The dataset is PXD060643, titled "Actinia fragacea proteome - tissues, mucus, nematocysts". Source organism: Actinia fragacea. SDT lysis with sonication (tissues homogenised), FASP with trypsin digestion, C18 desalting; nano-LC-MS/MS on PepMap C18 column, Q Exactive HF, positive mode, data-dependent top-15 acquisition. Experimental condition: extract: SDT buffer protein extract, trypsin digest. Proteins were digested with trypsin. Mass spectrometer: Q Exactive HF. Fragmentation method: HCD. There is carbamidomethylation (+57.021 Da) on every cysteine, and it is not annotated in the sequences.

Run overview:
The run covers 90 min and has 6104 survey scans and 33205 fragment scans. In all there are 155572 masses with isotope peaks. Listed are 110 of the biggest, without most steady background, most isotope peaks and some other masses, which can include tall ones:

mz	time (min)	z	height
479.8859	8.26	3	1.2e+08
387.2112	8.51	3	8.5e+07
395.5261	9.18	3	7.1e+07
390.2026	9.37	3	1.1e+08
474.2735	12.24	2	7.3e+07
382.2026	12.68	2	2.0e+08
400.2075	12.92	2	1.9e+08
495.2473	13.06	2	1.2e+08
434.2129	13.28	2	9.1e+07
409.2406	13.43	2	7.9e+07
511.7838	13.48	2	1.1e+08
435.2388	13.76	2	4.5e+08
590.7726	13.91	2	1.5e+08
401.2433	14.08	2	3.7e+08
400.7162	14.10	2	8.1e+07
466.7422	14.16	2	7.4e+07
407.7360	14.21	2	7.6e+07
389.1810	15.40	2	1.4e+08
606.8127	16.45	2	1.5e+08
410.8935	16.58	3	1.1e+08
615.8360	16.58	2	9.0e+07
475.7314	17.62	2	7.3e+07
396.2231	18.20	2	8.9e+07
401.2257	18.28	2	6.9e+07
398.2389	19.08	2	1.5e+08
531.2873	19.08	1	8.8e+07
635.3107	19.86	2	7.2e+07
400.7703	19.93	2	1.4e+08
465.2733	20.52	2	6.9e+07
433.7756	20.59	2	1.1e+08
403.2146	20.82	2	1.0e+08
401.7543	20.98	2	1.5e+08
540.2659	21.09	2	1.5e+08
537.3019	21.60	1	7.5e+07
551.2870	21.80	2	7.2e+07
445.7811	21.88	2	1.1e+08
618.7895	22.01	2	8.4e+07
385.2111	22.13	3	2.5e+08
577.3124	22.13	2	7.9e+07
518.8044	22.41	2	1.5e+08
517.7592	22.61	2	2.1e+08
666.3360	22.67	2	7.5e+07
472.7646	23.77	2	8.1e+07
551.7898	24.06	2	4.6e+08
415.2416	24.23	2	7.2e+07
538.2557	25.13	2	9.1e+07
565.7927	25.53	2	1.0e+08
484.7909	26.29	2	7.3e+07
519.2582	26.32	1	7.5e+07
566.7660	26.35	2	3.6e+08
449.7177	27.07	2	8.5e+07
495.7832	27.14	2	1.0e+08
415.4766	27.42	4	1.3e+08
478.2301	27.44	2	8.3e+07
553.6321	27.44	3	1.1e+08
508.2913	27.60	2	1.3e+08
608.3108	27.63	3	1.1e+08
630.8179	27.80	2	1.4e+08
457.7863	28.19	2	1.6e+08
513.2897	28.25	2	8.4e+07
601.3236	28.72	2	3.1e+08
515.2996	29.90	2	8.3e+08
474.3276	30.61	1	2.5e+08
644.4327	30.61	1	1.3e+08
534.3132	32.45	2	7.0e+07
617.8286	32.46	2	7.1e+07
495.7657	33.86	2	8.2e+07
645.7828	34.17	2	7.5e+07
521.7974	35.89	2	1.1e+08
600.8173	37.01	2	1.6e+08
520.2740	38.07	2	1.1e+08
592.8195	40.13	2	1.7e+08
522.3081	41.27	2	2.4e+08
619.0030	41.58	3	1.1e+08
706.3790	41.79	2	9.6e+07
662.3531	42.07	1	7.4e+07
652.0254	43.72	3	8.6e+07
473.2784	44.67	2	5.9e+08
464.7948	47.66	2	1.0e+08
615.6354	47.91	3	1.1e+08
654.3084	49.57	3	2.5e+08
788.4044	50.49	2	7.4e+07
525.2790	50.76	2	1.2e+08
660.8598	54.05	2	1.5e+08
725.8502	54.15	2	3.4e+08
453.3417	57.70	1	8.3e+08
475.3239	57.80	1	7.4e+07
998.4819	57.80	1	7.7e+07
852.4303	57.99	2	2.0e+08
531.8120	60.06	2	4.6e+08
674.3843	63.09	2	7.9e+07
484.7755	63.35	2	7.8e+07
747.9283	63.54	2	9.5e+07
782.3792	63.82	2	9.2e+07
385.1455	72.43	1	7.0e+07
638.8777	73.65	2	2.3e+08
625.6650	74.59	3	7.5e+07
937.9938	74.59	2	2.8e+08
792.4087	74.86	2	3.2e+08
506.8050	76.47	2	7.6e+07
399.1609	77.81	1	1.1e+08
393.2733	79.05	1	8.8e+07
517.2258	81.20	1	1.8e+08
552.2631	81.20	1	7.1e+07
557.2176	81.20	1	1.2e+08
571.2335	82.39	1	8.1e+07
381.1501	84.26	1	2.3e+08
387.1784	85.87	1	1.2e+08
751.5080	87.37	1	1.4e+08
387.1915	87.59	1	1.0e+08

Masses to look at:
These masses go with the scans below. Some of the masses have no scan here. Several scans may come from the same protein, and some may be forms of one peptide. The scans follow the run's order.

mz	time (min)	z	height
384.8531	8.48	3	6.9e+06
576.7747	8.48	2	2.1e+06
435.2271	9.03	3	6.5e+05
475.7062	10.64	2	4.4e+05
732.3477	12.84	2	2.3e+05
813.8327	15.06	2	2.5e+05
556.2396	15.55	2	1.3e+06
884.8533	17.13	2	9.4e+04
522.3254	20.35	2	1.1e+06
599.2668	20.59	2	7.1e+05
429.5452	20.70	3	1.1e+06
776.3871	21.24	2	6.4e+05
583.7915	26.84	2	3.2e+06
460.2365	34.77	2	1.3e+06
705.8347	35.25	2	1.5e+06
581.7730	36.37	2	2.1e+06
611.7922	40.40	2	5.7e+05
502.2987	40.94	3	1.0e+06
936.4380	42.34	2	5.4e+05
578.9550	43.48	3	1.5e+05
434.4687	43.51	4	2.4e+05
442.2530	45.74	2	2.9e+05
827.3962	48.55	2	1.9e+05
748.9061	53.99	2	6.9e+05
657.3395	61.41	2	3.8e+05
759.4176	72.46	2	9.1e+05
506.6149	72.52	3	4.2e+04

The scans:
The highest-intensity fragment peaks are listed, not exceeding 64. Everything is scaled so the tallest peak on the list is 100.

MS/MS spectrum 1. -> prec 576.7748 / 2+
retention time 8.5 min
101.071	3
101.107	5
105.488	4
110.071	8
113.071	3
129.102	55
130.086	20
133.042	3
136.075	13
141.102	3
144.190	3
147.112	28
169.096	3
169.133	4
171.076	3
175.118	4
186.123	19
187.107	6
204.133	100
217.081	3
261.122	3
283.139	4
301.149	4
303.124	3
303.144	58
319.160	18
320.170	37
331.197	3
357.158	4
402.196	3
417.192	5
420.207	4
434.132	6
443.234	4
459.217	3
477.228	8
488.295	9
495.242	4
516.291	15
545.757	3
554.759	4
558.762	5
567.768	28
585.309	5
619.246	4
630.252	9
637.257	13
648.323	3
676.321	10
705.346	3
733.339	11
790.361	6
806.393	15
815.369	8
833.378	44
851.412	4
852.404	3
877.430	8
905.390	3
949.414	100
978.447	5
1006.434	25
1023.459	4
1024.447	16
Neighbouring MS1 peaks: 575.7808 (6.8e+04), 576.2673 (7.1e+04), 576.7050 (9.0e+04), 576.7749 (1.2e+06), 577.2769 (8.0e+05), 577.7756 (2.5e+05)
Best match: YRPVCGTDGK
Confidence in the match: near certain, 99%
Source protein: Neurogenic locus notch homolog protein 1-like isoform X1 (LOC116305499, A0A6P8IW82, Actinia tenebrosa)
Fragment assignments: y1 at 147.112, y2 at 204.133, y3 at 319.160, y4 at 420.207, y5 at 477.228, y6 at 637.257, y8 at 833.378, y8^2+ at 417.192, y9^2+ at 495.242, b2 at 320.170, b4 at 516.291, b5 at 676.321, b6 at 733.339, b8 at 949.414, b9 at 1006.434, y1-18 at 129.102, y1-17 at 130.086, y2-18 at 186.123, y2-17 at 187.107, y3-18 at 301.149, y4-18 at 402.196, y5-18 at 459.217, y6-18 at 619.246, y8-18 at 815.369, b2-17 at 303.144, a4 at 488.295, a5 at 648.323, a6 at 705.346, a9 at 978.447, prec-18^2+ at 567.768, int. TD at 217.081, int. PVC at 357.158, int. CGTD at 434.132, int. PVCGTD at 630.252, imm. K at 101.107, imm. C(cam) at 133.042, imm. Y at 136.075

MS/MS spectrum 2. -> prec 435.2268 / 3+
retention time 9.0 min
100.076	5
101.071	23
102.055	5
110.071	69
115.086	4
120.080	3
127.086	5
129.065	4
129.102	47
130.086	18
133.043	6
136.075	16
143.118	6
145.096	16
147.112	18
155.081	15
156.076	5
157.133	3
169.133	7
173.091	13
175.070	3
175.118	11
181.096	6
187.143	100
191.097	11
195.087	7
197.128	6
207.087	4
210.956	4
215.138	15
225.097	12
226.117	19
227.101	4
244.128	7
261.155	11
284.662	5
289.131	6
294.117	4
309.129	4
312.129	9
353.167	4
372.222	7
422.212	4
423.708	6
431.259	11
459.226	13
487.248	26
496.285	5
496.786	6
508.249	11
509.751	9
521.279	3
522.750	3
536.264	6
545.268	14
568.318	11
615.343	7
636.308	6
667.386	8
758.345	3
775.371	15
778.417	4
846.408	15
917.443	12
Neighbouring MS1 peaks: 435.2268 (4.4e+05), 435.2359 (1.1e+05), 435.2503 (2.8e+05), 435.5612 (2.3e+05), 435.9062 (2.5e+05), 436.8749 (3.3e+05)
Best match: TLATAACKPENK
Confidence in the match: near certain, 99%
Source protein: Neurogenic locus notch homolog protein 1-like isoform X1 (LOC116305499, A0A6P8IW82, Actinia tenebrosa)
Fragment assignments: y1 at 147.112, y2 at 261.155, y4 at 487.248, y4^2+ at 244.128, y5 at 615.343, y6 at 775.371, y7 at 846.408, y7^2+ at 423.708, y8 at 917.443, y8^2+ at 459.226, y9^2+ at 509.751, y10^2+ at 545.268, b2 at 215.138, y1-18 at 129.102, y1-17 at 130.086, y6-17 at 758.345, y10-18^2+ at 536.264, b2-18 at 197.128, a2 at 187.143, int. AT-28 at 145.096, int. AT-18 at 155.081, int. AT at 173.091, int. PE at 227.101, int. CK at 289.131, imm. E at 102.055, imm. C(cam) at 133.043

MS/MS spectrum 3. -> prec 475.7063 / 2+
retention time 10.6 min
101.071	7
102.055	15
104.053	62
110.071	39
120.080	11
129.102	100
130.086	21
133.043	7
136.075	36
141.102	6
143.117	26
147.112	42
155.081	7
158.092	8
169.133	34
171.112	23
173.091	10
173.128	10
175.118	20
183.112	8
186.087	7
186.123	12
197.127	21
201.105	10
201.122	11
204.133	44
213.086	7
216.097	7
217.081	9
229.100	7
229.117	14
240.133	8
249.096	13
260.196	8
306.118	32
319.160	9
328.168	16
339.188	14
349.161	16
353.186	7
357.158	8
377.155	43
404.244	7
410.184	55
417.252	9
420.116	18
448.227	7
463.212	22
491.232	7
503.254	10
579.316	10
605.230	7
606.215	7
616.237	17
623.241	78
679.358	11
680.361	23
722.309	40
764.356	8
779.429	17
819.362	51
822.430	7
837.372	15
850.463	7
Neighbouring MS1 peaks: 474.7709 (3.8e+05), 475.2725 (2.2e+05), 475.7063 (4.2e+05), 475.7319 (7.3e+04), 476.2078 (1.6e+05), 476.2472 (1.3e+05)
Best match: MPVCGSDGK
Confidence in the match: near certain, 99%
Source protein: Neurogenic locus notch homolog protein 1-like isoform X1 (LOC116305499, A0A6P8IW82, Actinia tenebrosa)
Fragment assignments: y1 at 147.112, y2 at 204.133, y3 at 319.160, y5 at 463.212, y6 at 623.241, y7 at 722.309, y8 at 819.362, y8^2+ at 410.184, b2 at 229.100, b3 at 328.168, y1-18 at 129.102, y1-17 at 130.086, y2-18 at 186.123, y6-18 at 605.230, y6-17 at 606.215, a2 at 201.105, int. PVC at 357.158, int. CGSD at 420.116, int. PVCGSD at 616.237, imm. M at 104.053, imm. C(cam) at 133.043

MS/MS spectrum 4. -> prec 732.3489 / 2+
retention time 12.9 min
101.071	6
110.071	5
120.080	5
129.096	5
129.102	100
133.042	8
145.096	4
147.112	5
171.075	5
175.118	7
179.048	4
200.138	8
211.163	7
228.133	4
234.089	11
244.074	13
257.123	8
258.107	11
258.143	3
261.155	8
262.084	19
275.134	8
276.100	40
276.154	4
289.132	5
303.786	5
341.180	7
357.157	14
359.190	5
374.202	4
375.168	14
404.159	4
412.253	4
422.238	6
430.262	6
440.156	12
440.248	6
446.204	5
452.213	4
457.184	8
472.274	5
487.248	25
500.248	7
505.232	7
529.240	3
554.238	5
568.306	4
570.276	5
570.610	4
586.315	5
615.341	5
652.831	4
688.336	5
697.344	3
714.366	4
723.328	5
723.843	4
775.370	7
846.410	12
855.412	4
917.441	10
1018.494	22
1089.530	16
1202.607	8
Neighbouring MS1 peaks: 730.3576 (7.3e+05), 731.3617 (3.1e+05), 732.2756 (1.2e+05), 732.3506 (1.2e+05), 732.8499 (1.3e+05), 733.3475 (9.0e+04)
Compared with scan 2, this peptide measures about 160.02 Da heavier. Recurring here: that scan's y1, y2, y4, y5, y6, y7 and y8. Moved by the same mass: that scan's b2 to 375.168 (b3 here).
Best match: CTLATAACKPENK
Confidence in the match: near certain, 99%
Source protein: Neurogenic locus notch homolog protein 1-like isoform X1 (LOC116305499, A0A6P8IW82, Actinia tenebrosa)
Fragment assignments: y1 at 147.112, y2 at 261.155, y4 at 487.248, y5 at 615.341, y6 at 775.370, y7 at 846.410, y8 at 917.441, y9 at 1018.494, y10 at 1089.530, y11 at 1202.607, b2 at 262.084, b3 at 375.168, b4 at 446.204, y1-18 at 129.102, b2-18 at 244.074, b3-18 at 357.157, b5-18 at 529.240, a1 at 133.042, a2 at 234.089, prec-17^2+ at 723.843, int. TAAC at 404.159

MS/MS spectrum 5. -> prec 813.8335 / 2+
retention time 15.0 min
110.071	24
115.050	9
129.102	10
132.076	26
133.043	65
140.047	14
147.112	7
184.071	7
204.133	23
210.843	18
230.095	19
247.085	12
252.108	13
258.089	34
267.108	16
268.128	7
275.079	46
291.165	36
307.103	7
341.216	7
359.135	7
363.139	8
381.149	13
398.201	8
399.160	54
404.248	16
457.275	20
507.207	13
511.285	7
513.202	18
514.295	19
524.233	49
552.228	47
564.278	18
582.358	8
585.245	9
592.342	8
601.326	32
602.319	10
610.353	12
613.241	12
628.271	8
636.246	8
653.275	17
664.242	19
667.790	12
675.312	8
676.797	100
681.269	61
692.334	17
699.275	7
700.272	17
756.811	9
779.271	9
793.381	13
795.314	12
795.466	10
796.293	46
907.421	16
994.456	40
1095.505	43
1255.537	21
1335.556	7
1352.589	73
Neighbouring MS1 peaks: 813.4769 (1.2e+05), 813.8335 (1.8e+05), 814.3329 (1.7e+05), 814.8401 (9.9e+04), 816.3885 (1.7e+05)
Best match: GGCPCTSNTQCLSGK
Confidence in the match: near certain, 99%
Source protein: Uncharacterized protein LOC116286765 (LOC116286765, A0A6P8H0H0, Actinia tenebrosa)
Fragment assignments: y1 at 147.112, y2 at 204.133, y3 at 291.165, y4 at 404.248, y5 at 564.278, y6 at 692.334, y7 at 793.381, y8 at 907.421, y9 at 994.456, y10 at 1095.505, y11 at 1255.537, y11^2+ at 628.271, y12 at 1352.589, y12^2+ at 676.797, y13^2+ at 756.811, b2 at 115.050, b3 at 275.079, y1-18 at 129.102, y6-17 at 675.312, y12-17 at 1335.556, y12-18^2+ at 667.790, a3 at 247.085, int. PCT at 359.135, imm. C(cam) at 133.043

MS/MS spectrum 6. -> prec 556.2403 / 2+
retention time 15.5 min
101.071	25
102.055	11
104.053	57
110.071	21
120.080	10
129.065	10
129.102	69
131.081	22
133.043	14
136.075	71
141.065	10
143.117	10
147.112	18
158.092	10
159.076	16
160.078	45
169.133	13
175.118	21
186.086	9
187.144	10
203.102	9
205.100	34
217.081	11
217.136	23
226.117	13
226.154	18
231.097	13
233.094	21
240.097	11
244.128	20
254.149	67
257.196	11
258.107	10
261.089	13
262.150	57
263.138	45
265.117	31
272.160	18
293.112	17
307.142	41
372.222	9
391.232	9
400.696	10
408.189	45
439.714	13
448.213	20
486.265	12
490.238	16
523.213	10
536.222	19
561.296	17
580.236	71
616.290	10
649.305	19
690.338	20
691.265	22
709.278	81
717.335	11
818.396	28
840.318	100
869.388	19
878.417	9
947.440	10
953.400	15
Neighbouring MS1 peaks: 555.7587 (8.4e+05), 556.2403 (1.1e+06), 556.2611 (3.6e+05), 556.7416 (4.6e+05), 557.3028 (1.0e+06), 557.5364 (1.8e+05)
Best match: GTIMEGDTCK
Confidence in the match: near certain, 99%
Source protein: Neurogenic locus notch homolog protein 1-like isoform X1 (LOC116305499, A0A6P8IW82, Actinia tenebrosa)
Fragment assignments: y1 at 147.112, y2 at 307.142, y3 at 408.189, y4 at 523.213, y5 at 580.236, y6 at 709.278, y7 at 840.318, y8 at 953.400, b2 at 159.076, b3 at 272.160, y1-18 at 129.102, y6-18 at 691.265, b2-18 at 141.065, b3-18 at 254.149, a2 at 131.081, imm. E at 102.055, imm. M at 104.053, imm. C(cam) at 133.043

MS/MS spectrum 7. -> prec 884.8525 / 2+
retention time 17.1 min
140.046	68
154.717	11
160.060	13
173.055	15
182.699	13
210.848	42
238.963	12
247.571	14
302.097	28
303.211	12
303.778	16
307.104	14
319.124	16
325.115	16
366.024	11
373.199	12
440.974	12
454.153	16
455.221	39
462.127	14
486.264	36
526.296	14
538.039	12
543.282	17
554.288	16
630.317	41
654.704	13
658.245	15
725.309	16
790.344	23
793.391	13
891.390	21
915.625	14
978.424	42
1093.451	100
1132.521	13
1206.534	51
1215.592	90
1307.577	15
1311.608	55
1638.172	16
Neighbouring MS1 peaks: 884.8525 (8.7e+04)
Best match: GDECTIDSTCSGPNQK
Confidence in the match: near certain, 99%
Source protein: Neurogenic locus notch homolog protein 1-like isoform X1 (LOC116305499, A0A6P8IW82, Actinia tenebrosa)
Fragment assignments: y4 at 486.264, y5 at 543.282, y6 at 630.317, y7 at 790.344, y8 at 891.390, y9 at 978.424, y10 at 1093.451, y11 at 1206.534, y12 at 1307.577, b2 at 173.055, b3 at 302.097, b4 at 462.127, y13-18^2+ at 725.309, b6-18 at 658.245

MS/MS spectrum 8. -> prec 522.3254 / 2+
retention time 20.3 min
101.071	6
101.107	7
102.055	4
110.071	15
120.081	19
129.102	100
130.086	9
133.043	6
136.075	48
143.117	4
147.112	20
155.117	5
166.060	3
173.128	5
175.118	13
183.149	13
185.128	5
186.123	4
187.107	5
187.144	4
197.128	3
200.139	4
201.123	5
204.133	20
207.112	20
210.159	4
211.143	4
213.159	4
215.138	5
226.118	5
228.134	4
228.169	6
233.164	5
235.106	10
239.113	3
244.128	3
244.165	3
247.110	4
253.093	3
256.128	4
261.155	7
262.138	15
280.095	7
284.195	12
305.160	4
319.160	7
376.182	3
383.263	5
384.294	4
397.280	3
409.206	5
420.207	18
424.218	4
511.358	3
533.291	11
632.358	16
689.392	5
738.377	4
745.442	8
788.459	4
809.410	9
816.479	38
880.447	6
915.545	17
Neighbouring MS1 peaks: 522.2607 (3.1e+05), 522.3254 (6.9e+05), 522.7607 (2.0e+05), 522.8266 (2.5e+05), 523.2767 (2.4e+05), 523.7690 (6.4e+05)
Best match: KIAVVLTDGK
Confidence in the match: near certain, 99%
Source protein: Uncharacterized protein LOC116301855 (LOC116301855, A0A6P8IJF6, Actinia tenebrosa)
Fragment assignments: y1 at 147.112, y2 at 204.133, y3 at 319.160, y4 at 420.207, y5 at 533.291, y6 at 632.358, y9 at 915.545, b5 at 511.358, y1-18 at 129.102, y1-17 at 130.086, y2-18 at 186.123, y2-17 at 187.107, a1 at 101.107, int. IAV at 284.195, int. IAVV at 383.263

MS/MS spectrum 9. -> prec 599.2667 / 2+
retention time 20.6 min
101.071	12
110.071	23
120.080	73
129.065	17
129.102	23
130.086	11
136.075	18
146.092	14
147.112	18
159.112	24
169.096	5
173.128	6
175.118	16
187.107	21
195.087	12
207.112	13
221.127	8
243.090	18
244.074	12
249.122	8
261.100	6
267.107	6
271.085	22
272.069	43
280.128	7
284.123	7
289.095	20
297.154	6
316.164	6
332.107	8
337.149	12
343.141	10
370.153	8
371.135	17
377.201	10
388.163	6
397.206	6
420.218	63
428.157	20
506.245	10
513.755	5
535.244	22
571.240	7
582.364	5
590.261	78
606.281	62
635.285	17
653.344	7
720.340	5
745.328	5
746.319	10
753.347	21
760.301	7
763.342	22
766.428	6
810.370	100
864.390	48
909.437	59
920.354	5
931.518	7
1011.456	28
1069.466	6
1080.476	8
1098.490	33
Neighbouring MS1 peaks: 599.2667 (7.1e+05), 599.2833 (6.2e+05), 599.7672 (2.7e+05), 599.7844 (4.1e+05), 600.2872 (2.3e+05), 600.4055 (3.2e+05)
Best match: QCVGFADGSTR
Confidence in the match: near certain, 99%
Source protein: Neurogenic locus notch homolog protein 1-like isoform X1 (LOC116305499, A0A6P8IW82, Actinia tenebrosa)
Fragment assignments: y1 at 175.118, y4 at 420.218, y5 at 535.244, y6 at 606.281, y7 at 753.347, y8 at 810.370, y9 at 909.437, y10 at 1069.466, b2 at 289.095, b3 at 388.163, b2-18 at 271.085, b2-17 at 272.069, b3-18 at 370.153, b3-17 at 371.135, b4-17 at 428.157, b7-18 at 760.301, a1 at 101.071, a2 at 261.100, prec-18^2+ at 590.261, imm. F at 120.080

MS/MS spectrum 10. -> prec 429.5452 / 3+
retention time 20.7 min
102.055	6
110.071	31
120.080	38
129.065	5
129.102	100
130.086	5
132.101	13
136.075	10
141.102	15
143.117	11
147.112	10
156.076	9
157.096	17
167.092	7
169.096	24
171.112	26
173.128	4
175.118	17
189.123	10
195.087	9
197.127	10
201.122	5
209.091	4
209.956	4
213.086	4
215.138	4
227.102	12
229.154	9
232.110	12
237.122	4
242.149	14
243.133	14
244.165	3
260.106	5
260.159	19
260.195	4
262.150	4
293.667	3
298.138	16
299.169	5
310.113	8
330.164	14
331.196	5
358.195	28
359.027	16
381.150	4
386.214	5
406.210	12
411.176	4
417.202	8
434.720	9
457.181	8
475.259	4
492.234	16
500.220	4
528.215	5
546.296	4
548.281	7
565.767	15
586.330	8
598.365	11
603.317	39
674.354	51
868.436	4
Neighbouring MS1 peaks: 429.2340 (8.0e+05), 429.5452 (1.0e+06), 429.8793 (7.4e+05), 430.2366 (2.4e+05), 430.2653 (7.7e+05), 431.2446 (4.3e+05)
Best match: GVFDGHAGANVSR
Confidence in the match: near certain, 99%
Source protein: Protein phosphatase 1B-like (LOC116297018, A0A6P8HZY8, Actinia tenebrosa)
Fragment assignments: y1 at 175.118, y2 at 262.150, y4 at 475.259, y5 at 546.296, y6 at 603.317, y7 at 674.354, y8^2+ at 406.210, y9 at 868.436, y9^2+ at 434.720, y10^2+ at 492.234, y11^2+ at 565.767, b2 at 157.096, a2 at 129.102, int. AG at 129.065, int. GH-28 at 167.092, int. GH at 195.087, int. DGH at 310.113, int. DGHA at 381.150, int. FDGH at 457.181, imm. H at 110.071, imm. F at 120.080

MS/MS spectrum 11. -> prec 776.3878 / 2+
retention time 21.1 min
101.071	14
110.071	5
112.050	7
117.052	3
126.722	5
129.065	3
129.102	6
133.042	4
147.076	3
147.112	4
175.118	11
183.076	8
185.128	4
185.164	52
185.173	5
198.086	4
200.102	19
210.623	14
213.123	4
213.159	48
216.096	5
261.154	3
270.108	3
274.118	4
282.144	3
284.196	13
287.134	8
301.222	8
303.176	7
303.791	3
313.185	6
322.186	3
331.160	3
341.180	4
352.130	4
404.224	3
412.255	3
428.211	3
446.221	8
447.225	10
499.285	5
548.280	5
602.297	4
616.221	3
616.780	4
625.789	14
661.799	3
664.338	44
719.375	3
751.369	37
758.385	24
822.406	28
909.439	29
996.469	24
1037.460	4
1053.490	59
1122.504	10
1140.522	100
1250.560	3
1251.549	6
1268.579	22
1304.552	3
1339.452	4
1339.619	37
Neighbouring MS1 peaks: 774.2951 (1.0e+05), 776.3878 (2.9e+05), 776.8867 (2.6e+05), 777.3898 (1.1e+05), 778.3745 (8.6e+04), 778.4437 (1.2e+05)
Best match: VIAQSGSSASPYTGAR
Confidence in the match: near certain, 99%
Source protein: Carboxylic ester hydrolase (LOC116299093, A0A6P8I6I9, Actinia tenebrosa)
Fragment assignments: y1 at 175.118, y3 at 303.176, y4 at 404.224, y6 at 664.338, y7 at 751.369, y8 at 822.406, y9 at 909.439, y10 at 996.469, y11 at 1053.490, y12 at 1140.522, y13 at 1268.579, y14 at 1339.619, b2 at 213.159, b3 at 284.196, b4 at 412.255, b5 at 499.285, y9-18^2+ at 446.221, y12-18 at 1122.504, y13-18 at 1250.560, y13-17 at 1251.549, y13-18^2+ at 625.789, y14-17^2+ at 661.799, a2 at 185.164, int. GA at 129.065, int. IA at 185.128, int. QS-18 at 198.086, int. AQ at 200.102, int. QS at 216.096, int. AQS at 287.134, int. IAQ at 313.185, imm. Q at 101.071

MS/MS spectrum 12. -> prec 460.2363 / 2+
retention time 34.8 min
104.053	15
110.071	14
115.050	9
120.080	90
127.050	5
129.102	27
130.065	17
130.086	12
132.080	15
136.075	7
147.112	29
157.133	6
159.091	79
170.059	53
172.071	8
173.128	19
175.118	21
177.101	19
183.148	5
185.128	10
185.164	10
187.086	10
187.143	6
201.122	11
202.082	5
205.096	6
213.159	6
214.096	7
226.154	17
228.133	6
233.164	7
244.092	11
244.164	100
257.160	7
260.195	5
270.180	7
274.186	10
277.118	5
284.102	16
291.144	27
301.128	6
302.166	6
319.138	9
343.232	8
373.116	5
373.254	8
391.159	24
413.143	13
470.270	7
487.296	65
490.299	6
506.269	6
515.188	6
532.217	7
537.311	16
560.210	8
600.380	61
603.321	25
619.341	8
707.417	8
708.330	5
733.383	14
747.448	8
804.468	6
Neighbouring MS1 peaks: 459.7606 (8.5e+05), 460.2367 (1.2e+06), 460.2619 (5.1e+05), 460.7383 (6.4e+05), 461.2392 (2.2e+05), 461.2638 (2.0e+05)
Best match: WNEFVPK
Confidence in the match: near certain, 99%
Source protein: Carboxylic ester hydrolase (LOC116299093, A0A6P8I6I9, Actinia tenebrosa)
Fragment assignments: y1 at 147.112, y2 at 244.164, y3 at 343.232, y4 at 490.299, y5 at 619.341, y6 at 733.383, b2 at 301.128, y1-18 at 129.102, y1-17 at 130.086, y2-18 at 226.154, b2-17 at 284.102, b3-17 at 413.143, b4-17 at 560.210, int. NEF at 391.159, imm. F at 120.080, imm. W at 159.091

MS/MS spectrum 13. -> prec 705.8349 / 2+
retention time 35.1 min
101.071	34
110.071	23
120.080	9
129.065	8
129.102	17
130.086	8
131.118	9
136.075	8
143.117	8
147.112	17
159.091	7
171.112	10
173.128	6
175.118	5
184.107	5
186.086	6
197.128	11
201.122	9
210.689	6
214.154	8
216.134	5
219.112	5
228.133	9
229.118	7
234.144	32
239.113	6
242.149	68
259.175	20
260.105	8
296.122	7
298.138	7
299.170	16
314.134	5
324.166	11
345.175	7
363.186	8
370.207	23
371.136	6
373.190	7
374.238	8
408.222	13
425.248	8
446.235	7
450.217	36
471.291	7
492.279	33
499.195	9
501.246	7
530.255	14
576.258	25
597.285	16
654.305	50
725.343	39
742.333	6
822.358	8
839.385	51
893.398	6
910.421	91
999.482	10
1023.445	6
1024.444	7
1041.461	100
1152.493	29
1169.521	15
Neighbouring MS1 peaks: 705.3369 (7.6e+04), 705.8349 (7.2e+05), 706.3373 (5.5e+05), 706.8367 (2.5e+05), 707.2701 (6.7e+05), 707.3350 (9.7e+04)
Best match: unidentified

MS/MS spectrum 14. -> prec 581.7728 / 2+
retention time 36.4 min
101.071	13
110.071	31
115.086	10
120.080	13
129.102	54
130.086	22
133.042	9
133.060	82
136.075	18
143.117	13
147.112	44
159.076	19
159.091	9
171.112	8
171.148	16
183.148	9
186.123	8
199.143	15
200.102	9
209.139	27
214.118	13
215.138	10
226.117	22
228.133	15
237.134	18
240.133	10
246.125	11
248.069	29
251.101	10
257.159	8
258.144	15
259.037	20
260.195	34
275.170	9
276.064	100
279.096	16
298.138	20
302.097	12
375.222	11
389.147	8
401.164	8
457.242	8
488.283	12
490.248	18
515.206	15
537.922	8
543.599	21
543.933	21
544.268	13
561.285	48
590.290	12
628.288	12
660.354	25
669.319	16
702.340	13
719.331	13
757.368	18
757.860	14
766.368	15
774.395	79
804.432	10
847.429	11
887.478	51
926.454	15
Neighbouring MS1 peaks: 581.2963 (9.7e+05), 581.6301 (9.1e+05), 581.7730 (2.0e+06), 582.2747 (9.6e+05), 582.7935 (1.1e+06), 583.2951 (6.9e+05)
Best match: DCINVADN(+0.98)IK
Confidence in the match: near certain, 99%
Source protein: Neurogenic locus notch homolog protein 1-like isoform X1 (LOC116305499, A0A6P8IW82, Actinia tenebrosa)
Fragment assignments: y1 at 147.112, y2 at 260.195, y3 at 375.222, y4 at 490.248, y5 at 561.285, y6 at 660.354, y7 at 774.395, y8 at 887.478, b2 at 276.064, b3 at 389.147, y1-18 at 129.102, y1-17 at 130.086, y7-17 at 757.368, a2 at 248.069, int. ADN(+0.98) at 302.097, int. VADN(+0.98) at 401.164, imm. C(cam) at 133.042

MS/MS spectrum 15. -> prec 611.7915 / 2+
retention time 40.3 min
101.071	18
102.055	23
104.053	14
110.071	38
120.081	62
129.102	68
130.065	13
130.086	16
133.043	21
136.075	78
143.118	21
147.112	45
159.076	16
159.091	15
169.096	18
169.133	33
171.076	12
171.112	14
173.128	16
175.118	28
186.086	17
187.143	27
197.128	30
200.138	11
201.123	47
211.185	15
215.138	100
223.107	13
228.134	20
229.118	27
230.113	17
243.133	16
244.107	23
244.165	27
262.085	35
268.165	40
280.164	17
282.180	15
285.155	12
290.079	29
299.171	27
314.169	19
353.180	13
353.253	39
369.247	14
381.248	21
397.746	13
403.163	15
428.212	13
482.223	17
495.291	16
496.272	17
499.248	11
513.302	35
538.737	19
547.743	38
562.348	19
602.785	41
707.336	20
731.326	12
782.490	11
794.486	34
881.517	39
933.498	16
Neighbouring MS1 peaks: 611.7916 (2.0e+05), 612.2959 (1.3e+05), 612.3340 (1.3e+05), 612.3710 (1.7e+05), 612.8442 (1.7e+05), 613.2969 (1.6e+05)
Best match: CELLDTCLAK
Confidence in the match: toss-up, 55%
Alternative assignments: something else [toss-up, 45%]
Source protein: Protein phosphatase 1B-like (LOC116297018, A0A6P8HZY8, Actinia tenebrosa), if the peptide is right
Fragment assignments: y1 at 147.112, y6 at 707.336, y8 at 933.498, b2 at 290.079, b3 at 403.163, y1-18 at 129.102, y1-17 at 130.086, y2-18 at 200.138, y2-17 at 201.123, a1 at 133.043, a2 at 262.085, prec-18^2+ at 602.785, imm. E at 102.055

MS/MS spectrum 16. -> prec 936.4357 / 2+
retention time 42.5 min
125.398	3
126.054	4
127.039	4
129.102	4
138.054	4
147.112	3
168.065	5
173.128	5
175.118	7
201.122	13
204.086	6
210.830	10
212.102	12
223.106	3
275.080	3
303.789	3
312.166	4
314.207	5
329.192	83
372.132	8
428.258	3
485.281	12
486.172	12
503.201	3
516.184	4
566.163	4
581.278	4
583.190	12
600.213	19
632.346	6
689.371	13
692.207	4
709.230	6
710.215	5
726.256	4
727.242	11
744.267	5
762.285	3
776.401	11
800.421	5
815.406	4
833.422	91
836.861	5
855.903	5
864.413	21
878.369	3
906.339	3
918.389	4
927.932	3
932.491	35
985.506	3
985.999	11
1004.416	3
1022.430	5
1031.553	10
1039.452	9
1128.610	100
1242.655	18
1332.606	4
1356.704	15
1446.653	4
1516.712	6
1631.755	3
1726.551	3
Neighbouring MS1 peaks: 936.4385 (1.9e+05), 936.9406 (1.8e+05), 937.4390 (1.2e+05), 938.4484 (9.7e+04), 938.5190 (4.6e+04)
Best match: GSPNCNNPVVGSGFGVPGR
Confidence in the match: very likely, 90%
Source protein: Neurogenic locus notch homolog protein 1-like isoform X1 (LOC116305499, A0A6P8IW82, Actinia tenebrosa)
Fragment assignments: y1 at 175.118, y3 at 329.192, y4 at 428.258, y5 at 485.281, y6 at 632.346, y7 at 689.371, y8 at 776.401, y9 at 833.422, y10 at 932.491, y11 at 1031.553, y12 at 1128.610, y13 at 1242.655, y14 at 1356.704, y15 at 1516.712, y17^2+ at 864.413, b5 at 516.184, b7 at 744.267, b10 at 1039.452, y3-17 at 312.166, y9-18 at 815.406, y17-17^2+ at 855.903, b7-18 at 726.256, b7-17 at 727.242, b10-17 at 1022.430, prec-17^2+ at 927.932, int. PN at 212.102, int. NC at 275.080, int. PNC at 372.132, int. PNCN at 486.172, int. PNCNN at 600.213

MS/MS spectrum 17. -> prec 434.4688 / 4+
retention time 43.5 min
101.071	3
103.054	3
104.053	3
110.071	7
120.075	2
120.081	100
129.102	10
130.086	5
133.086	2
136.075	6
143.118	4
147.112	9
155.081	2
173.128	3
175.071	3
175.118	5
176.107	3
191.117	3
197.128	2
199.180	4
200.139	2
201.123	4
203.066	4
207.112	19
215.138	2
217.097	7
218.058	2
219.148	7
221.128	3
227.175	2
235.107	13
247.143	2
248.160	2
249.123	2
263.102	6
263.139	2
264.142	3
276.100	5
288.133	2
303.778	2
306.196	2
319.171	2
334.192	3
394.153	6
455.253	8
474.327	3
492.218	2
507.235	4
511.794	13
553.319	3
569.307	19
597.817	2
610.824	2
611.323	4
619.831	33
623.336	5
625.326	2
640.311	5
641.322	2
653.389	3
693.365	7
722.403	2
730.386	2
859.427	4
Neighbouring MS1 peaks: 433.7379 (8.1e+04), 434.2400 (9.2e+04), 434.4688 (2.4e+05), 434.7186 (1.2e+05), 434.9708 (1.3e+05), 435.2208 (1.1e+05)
Best match: FDSFTDILRPSHSGR
Confidence in the match: near certain, 99%
Source protein: RNA-binding protein 25-like isoform X1 (LOC116300854, A0A6P8IG14, Actinia tenebrosa)
Fragment assignments: y1 at 175.118, y3 at 319.171, y6 at 640.311, y8^2+ at 455.253, y9^2+ at 511.794, y10^2+ at 569.307, y11^2+ at 619.831, y12^2+ at 693.365, b2 at 263.102, y11-18^2+ at 610.824, y11-17^2+ at 611.323, a2 at 235.107, int. DS-28 at 175.071, int. IL-28 at 199.180, int. DS at 203.066, int. FT-28 at 221.128, int. IL at 227.175, int. FT at 249.123, imm. H at 110.071, imm. F at 120.081

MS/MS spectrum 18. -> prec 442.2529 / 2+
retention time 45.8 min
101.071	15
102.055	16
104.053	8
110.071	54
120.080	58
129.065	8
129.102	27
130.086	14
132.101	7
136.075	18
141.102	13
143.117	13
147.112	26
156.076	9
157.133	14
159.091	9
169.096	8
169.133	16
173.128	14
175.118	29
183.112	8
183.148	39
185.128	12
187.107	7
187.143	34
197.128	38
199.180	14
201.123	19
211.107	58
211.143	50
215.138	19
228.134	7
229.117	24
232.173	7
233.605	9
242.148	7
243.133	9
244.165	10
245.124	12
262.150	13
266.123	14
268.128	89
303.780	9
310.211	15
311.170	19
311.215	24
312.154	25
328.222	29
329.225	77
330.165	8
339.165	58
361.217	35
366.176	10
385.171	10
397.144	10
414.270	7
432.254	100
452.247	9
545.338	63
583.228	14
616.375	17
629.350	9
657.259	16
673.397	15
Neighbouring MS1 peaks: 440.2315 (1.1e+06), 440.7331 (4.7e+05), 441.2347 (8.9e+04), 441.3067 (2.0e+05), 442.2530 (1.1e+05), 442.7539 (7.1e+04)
Best match: IN(-17.03)GALAVSR
Confidence in the match: likely, 75%
Alternative assignments: something else [long shot, 25%]
Source protein: Protein phosphatase 1B-like (LOC116297018, A0A6P8HZY8, Actinia tenebrosa), if the peptide is right
Fragment assignments: y1 at 175.118, y2 at 262.150, y3 at 361.217, y4 at 432.254, y5 at 545.338, y6 at 616.375, y7 at 673.397, b2 at 211.107, b3 at 268.128, b4 at 339.165, b5 at 452.247, y2-17 at 245.124, a2 at 183.112, a4 at 311.170, int. GAL at 242.148

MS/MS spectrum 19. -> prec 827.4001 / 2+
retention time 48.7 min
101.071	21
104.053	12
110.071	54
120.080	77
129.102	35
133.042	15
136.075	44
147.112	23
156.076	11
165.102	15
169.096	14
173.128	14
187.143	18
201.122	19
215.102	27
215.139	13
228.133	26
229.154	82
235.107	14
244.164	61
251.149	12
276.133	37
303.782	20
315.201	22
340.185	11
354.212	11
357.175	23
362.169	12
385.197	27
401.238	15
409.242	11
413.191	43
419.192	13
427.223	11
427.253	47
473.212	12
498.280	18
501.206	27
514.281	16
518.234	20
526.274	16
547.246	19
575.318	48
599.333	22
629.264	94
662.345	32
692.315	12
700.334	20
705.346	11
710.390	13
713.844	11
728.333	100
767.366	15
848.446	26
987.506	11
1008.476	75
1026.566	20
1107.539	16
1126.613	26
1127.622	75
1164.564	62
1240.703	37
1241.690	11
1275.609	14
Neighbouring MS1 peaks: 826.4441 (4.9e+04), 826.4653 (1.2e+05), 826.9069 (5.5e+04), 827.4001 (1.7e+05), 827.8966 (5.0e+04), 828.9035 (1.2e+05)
Best match: VDFQGVCSVSPYAPK
Confidence in the match: near certain, 99%
Source protein: Uncharacterized protein LOC116286765 (LOC116286765, A0A6P8H0H0, Actinia tenebrosa)
Fragment assignments: y1 at 147.112, y2 at 244.164, y3 at 315.201, y5 at 575.318, y6 at 662.345, y8 at 848.446, y9 at 1008.476, y10 at 1107.539, y11 at 1164.564, b2 at 215.102, b3 at 362.169, b5 at 547.246, y1-18 at 129.102, y12-17 at 1275.609, int. SPYA at 419.192, imm. Q at 101.071, imm. F at 120.080, imm. C(cam) at 133.042, imm. Y at 136.075

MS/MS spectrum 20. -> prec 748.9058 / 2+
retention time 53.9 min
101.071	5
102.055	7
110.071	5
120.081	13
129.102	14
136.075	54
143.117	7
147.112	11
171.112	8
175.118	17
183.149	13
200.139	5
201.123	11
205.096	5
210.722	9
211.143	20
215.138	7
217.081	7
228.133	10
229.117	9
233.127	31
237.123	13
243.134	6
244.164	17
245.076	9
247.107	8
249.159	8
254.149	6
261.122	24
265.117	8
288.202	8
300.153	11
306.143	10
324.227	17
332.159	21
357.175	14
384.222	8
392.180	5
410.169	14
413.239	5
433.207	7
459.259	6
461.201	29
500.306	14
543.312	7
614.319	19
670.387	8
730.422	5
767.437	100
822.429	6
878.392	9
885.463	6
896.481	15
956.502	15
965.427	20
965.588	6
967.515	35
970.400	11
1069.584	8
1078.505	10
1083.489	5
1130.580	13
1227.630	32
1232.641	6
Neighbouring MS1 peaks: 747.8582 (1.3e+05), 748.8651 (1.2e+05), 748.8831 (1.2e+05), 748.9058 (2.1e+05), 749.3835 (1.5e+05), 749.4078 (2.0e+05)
Best match: VGIPYAEPPVGELR
Confidence in the match: near certain, 99%
Source protein: Carboxylic ester hydrolase (LOC116299093, A0A6P8I6I9, Actinia tenebrosa)
Fragment assignments: y1 at 175.118, y2 at 288.202, y6 at 670.387, y7 at 767.437, y7^2+ at 384.222, y8 at 896.481, y9 at 967.515, y10 at 1130.580, y11 at 1227.630, y11^2+ at 614.319, a2 at 129.102, int. PVG at 254.149, int. GEL at 300.153, int. PYA at 332.159, int. PYAE at 461.201, imm. E at 102.055, imm. Y at 136.075

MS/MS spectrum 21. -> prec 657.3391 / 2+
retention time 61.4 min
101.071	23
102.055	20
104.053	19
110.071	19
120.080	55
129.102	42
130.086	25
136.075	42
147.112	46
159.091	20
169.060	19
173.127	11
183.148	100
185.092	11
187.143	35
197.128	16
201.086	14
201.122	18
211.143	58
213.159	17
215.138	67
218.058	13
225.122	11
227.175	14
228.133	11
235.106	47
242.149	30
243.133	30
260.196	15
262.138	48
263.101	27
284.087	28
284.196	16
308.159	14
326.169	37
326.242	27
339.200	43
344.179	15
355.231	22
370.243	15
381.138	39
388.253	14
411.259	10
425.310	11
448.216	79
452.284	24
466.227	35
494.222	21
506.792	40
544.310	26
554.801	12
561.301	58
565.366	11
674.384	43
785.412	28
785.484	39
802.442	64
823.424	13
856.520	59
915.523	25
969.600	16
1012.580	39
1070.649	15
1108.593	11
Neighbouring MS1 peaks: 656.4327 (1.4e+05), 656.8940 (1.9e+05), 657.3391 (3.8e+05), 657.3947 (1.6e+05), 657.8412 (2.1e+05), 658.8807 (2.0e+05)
Best match: EGDPIQIIWDK
Confidence in the match: near certain, 99%
Source protein: Neurogenic locus notch homolog protein 1-like isoform X1 (LOC116305499, A0A6P8IW82, Actinia tenebrosa)
Fragment assignments: y1 at 147.112, y2 at 262.138, y3 at 448.216, y4 at 561.301, y5 at 674.384, y6 at 802.442, y7 at 915.523, y8 at 1012.580, y8^2+ at 506.792, y1-18 at 129.102, y1-17 at 130.086, y6-17 at 785.412, b2-18 at 169.060, b3-18 at 284.087, b4-18 at 381.138, b5-18 at 494.222, a1 at 102.055, int. DPI at 326.169, int. PIQ at 339.200, int. IQI at 355.231, int. PIQI at 452.284, int. PIQII at 565.366, imm. Q at 101.071, imm. W at 159.091

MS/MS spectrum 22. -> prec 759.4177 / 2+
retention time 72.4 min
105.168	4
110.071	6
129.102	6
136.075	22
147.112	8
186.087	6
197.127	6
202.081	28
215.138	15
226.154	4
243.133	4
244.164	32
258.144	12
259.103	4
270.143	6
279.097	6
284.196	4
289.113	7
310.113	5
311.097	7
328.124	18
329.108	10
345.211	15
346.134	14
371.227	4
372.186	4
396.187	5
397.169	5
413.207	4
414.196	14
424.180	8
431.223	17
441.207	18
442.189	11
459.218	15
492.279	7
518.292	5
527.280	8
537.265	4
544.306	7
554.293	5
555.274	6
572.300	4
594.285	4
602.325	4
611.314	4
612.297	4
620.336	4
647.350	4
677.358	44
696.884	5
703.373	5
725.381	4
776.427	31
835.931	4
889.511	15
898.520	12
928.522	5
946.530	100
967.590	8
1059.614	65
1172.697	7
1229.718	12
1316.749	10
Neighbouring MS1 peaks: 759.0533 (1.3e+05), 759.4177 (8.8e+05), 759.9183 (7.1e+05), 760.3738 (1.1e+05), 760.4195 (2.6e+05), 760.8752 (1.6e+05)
Best match: SNSGLLGLVGQFTPK
Confidence in the match: near certain, 99%
Source protein: Neurogenic locus notch homolog protein 1-like isoform X1 (LOC116305499, A0A6P8IW82, Actinia tenebrosa)
Fragment assignments: y1 at 147.112, y2 at 244.164, y3 at 345.211, y4 at 492.279, y5 at 620.336, y6 at 677.358, y7 at 776.427, y8 at 889.511, y9 at 946.530, y10 at 1059.614, y11 at 1172.697, y12 at 1229.718, y13 at 1316.749, b2 at 202.081, b3 at 289.113, b4 at 346.134, b5 at 459.218, b6 at 572.300, y1-18 at 129.102, y2-18 at 226.154, y5-18 at 602.325, y9-18 at 928.522, b4-18 at 328.124, b4-17 at 329.108, b5-18 at 441.207, b5-17 at 442.189, b6-18 at 554.293, b6-17 at 555.274, b7-18 at 611.314, b7-17 at 612.297, b8-17 at 725.381, a5 at 431.223, a6 at 544.306, int. GQ at 186.087, int. SGL at 258.144, int. NSG at 259.103, int. GLL at 284.196, int. SGLL at 371.227, int. NSGL at 372.186

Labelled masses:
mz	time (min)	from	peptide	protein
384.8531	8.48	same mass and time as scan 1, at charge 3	YRPVCGTDGK	Neurogenic locus notch homolog protein 1-like isoform X1 (A0A6P8IW82)
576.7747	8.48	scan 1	YRPVCGTDGK	Neurogenic locus notch homolog protein 1-like isoform X1 (A0A6P8IW82)
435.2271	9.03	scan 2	TLATAACKPENK	Neurogenic locus notch homolog protein 1-like isoform X1 (A0A6P8IW82)
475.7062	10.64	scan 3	MPVCGSDGK	Neurogenic locus notch homolog protein 1-like isoform X1 (A0A6P8IW82)
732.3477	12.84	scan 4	CTLATAACKPENK	Neurogenic locus notch homolog protein 1-like isoform X1 (A0A6P8IW82)
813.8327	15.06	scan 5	GGCPCTSNTQCLSGK	Uncharacterized protein LOC116286765 (A0A6P8H0H0)
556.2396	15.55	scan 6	GTIMEGDTCK	Neurogenic locus notch homolog protein 1-like isoform X1 (A0A6P8IW82)
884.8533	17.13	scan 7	GDECTIDSTCSGPNQK	Neurogenic locus notch homolog protein 1-like isoform X1 (A0A6P8IW82)
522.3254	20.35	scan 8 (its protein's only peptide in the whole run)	KIAVVLTDGK	Uncharacterized protein LOC116301855 (A0A6P8IJF6) (rests on one peptide)
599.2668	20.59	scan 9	QCVGFADGSTR	Neurogenic locus notch homolog protein 1-like isoform X1 (A0A6P8IW82)
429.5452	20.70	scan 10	GVFDGHAGANVSR	Protein phosphatase 1B-like (A0A6P8HZY8)
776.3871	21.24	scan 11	VIAQSGSSASPYTGAR	Carboxylic ester hydrolase (A0A6P8I6I9)
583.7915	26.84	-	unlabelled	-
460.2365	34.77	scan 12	WNEFVPK	Carboxylic ester hydrolase (A0A6P8I6I9)
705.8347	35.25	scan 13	unlabelled	-
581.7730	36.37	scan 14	DCINVADN(+0.98)IK	Neurogenic locus notch homolog protein 1-like isoform X1 (A0A6P8IW82)
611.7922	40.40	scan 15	CELLDTCLAK (uncertain)	Protein phosphatase 1B-like (A0A6P8HZY8), if the peptide is right
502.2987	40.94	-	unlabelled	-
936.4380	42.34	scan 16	GSPNCNNPVVGSGFGVPGR	Neurogenic locus notch homolog protein 1-like isoform X1 (A0A6P8IW82)
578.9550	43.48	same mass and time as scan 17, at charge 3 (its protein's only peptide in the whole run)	FDSFTDILRPSHSGR	RNA-binding protein 25-like isoform X1 (A0A6P8IG14) (rests on one peptide)
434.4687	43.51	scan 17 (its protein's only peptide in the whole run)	FDSFTDILRPSHSGR	RNA-binding protein 25-like isoform X1 (A0A6P8IG14) (rests on one peptide)
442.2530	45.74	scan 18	IN(-17.03)GALAVSR (uncertain)	Protein phosphatase 1B-like (A0A6P8HZY8), if the peptide is right
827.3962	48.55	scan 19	VDFQGVCSVSPYAPK	Uncharacterized protein LOC116286765 (A0A6P8H0H0)
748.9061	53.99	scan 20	VGIPYAEPPVGELR	Carboxylic ester hydrolase (A0A6P8I6I9)
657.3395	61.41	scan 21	EGDPIQIIWDK	Neurogenic locus notch homolog protein 1-like isoform X1 (A0A6P8IW82)
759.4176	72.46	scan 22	SNSGLLGLVGQFTPK	Neurogenic locus notch homolog protein 1-like isoform X1 (A0A6P8IW82)
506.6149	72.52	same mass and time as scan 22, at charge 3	SNSGLLGLVGQFTPK	Neurogenic locus notch homolog protein 1-like isoform X1 (A0A6P8IW82)

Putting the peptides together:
- Scans 1, 2, 3, 4, 6, 7, 9, 14, 16, 21 and 22: 11 peptides of Neurogenic locus notch homolog protein 1-like isoform X1 (LOC116305499, A0A6P8IW82, Actinia tenebrosa). These scans cover residues 239-249, 948-962, 998-1016, 1032-1047, 1498-1508, 1514-1523, 1569-1577, 1809-1818, 1896-1905 and 2114-2126 of its 2347 residues.
- Scans 5 and 19: 2 peptides of Uncharacterized protein LOC116286765 (LOC116286765, A0A6P8H0H0, Actinia tenebrosa). These scans cover residues 108-122 and 239-253 of its 422 residues.
- Scans 11, 12 and 20: 3 peptides of Carboxylic ester hydrolase (LOC116299093, A0A6P8I6I9, Actinia tenebrosa). These scans cover residues 52-65, 242-257 and 551-557 of its 582 residues.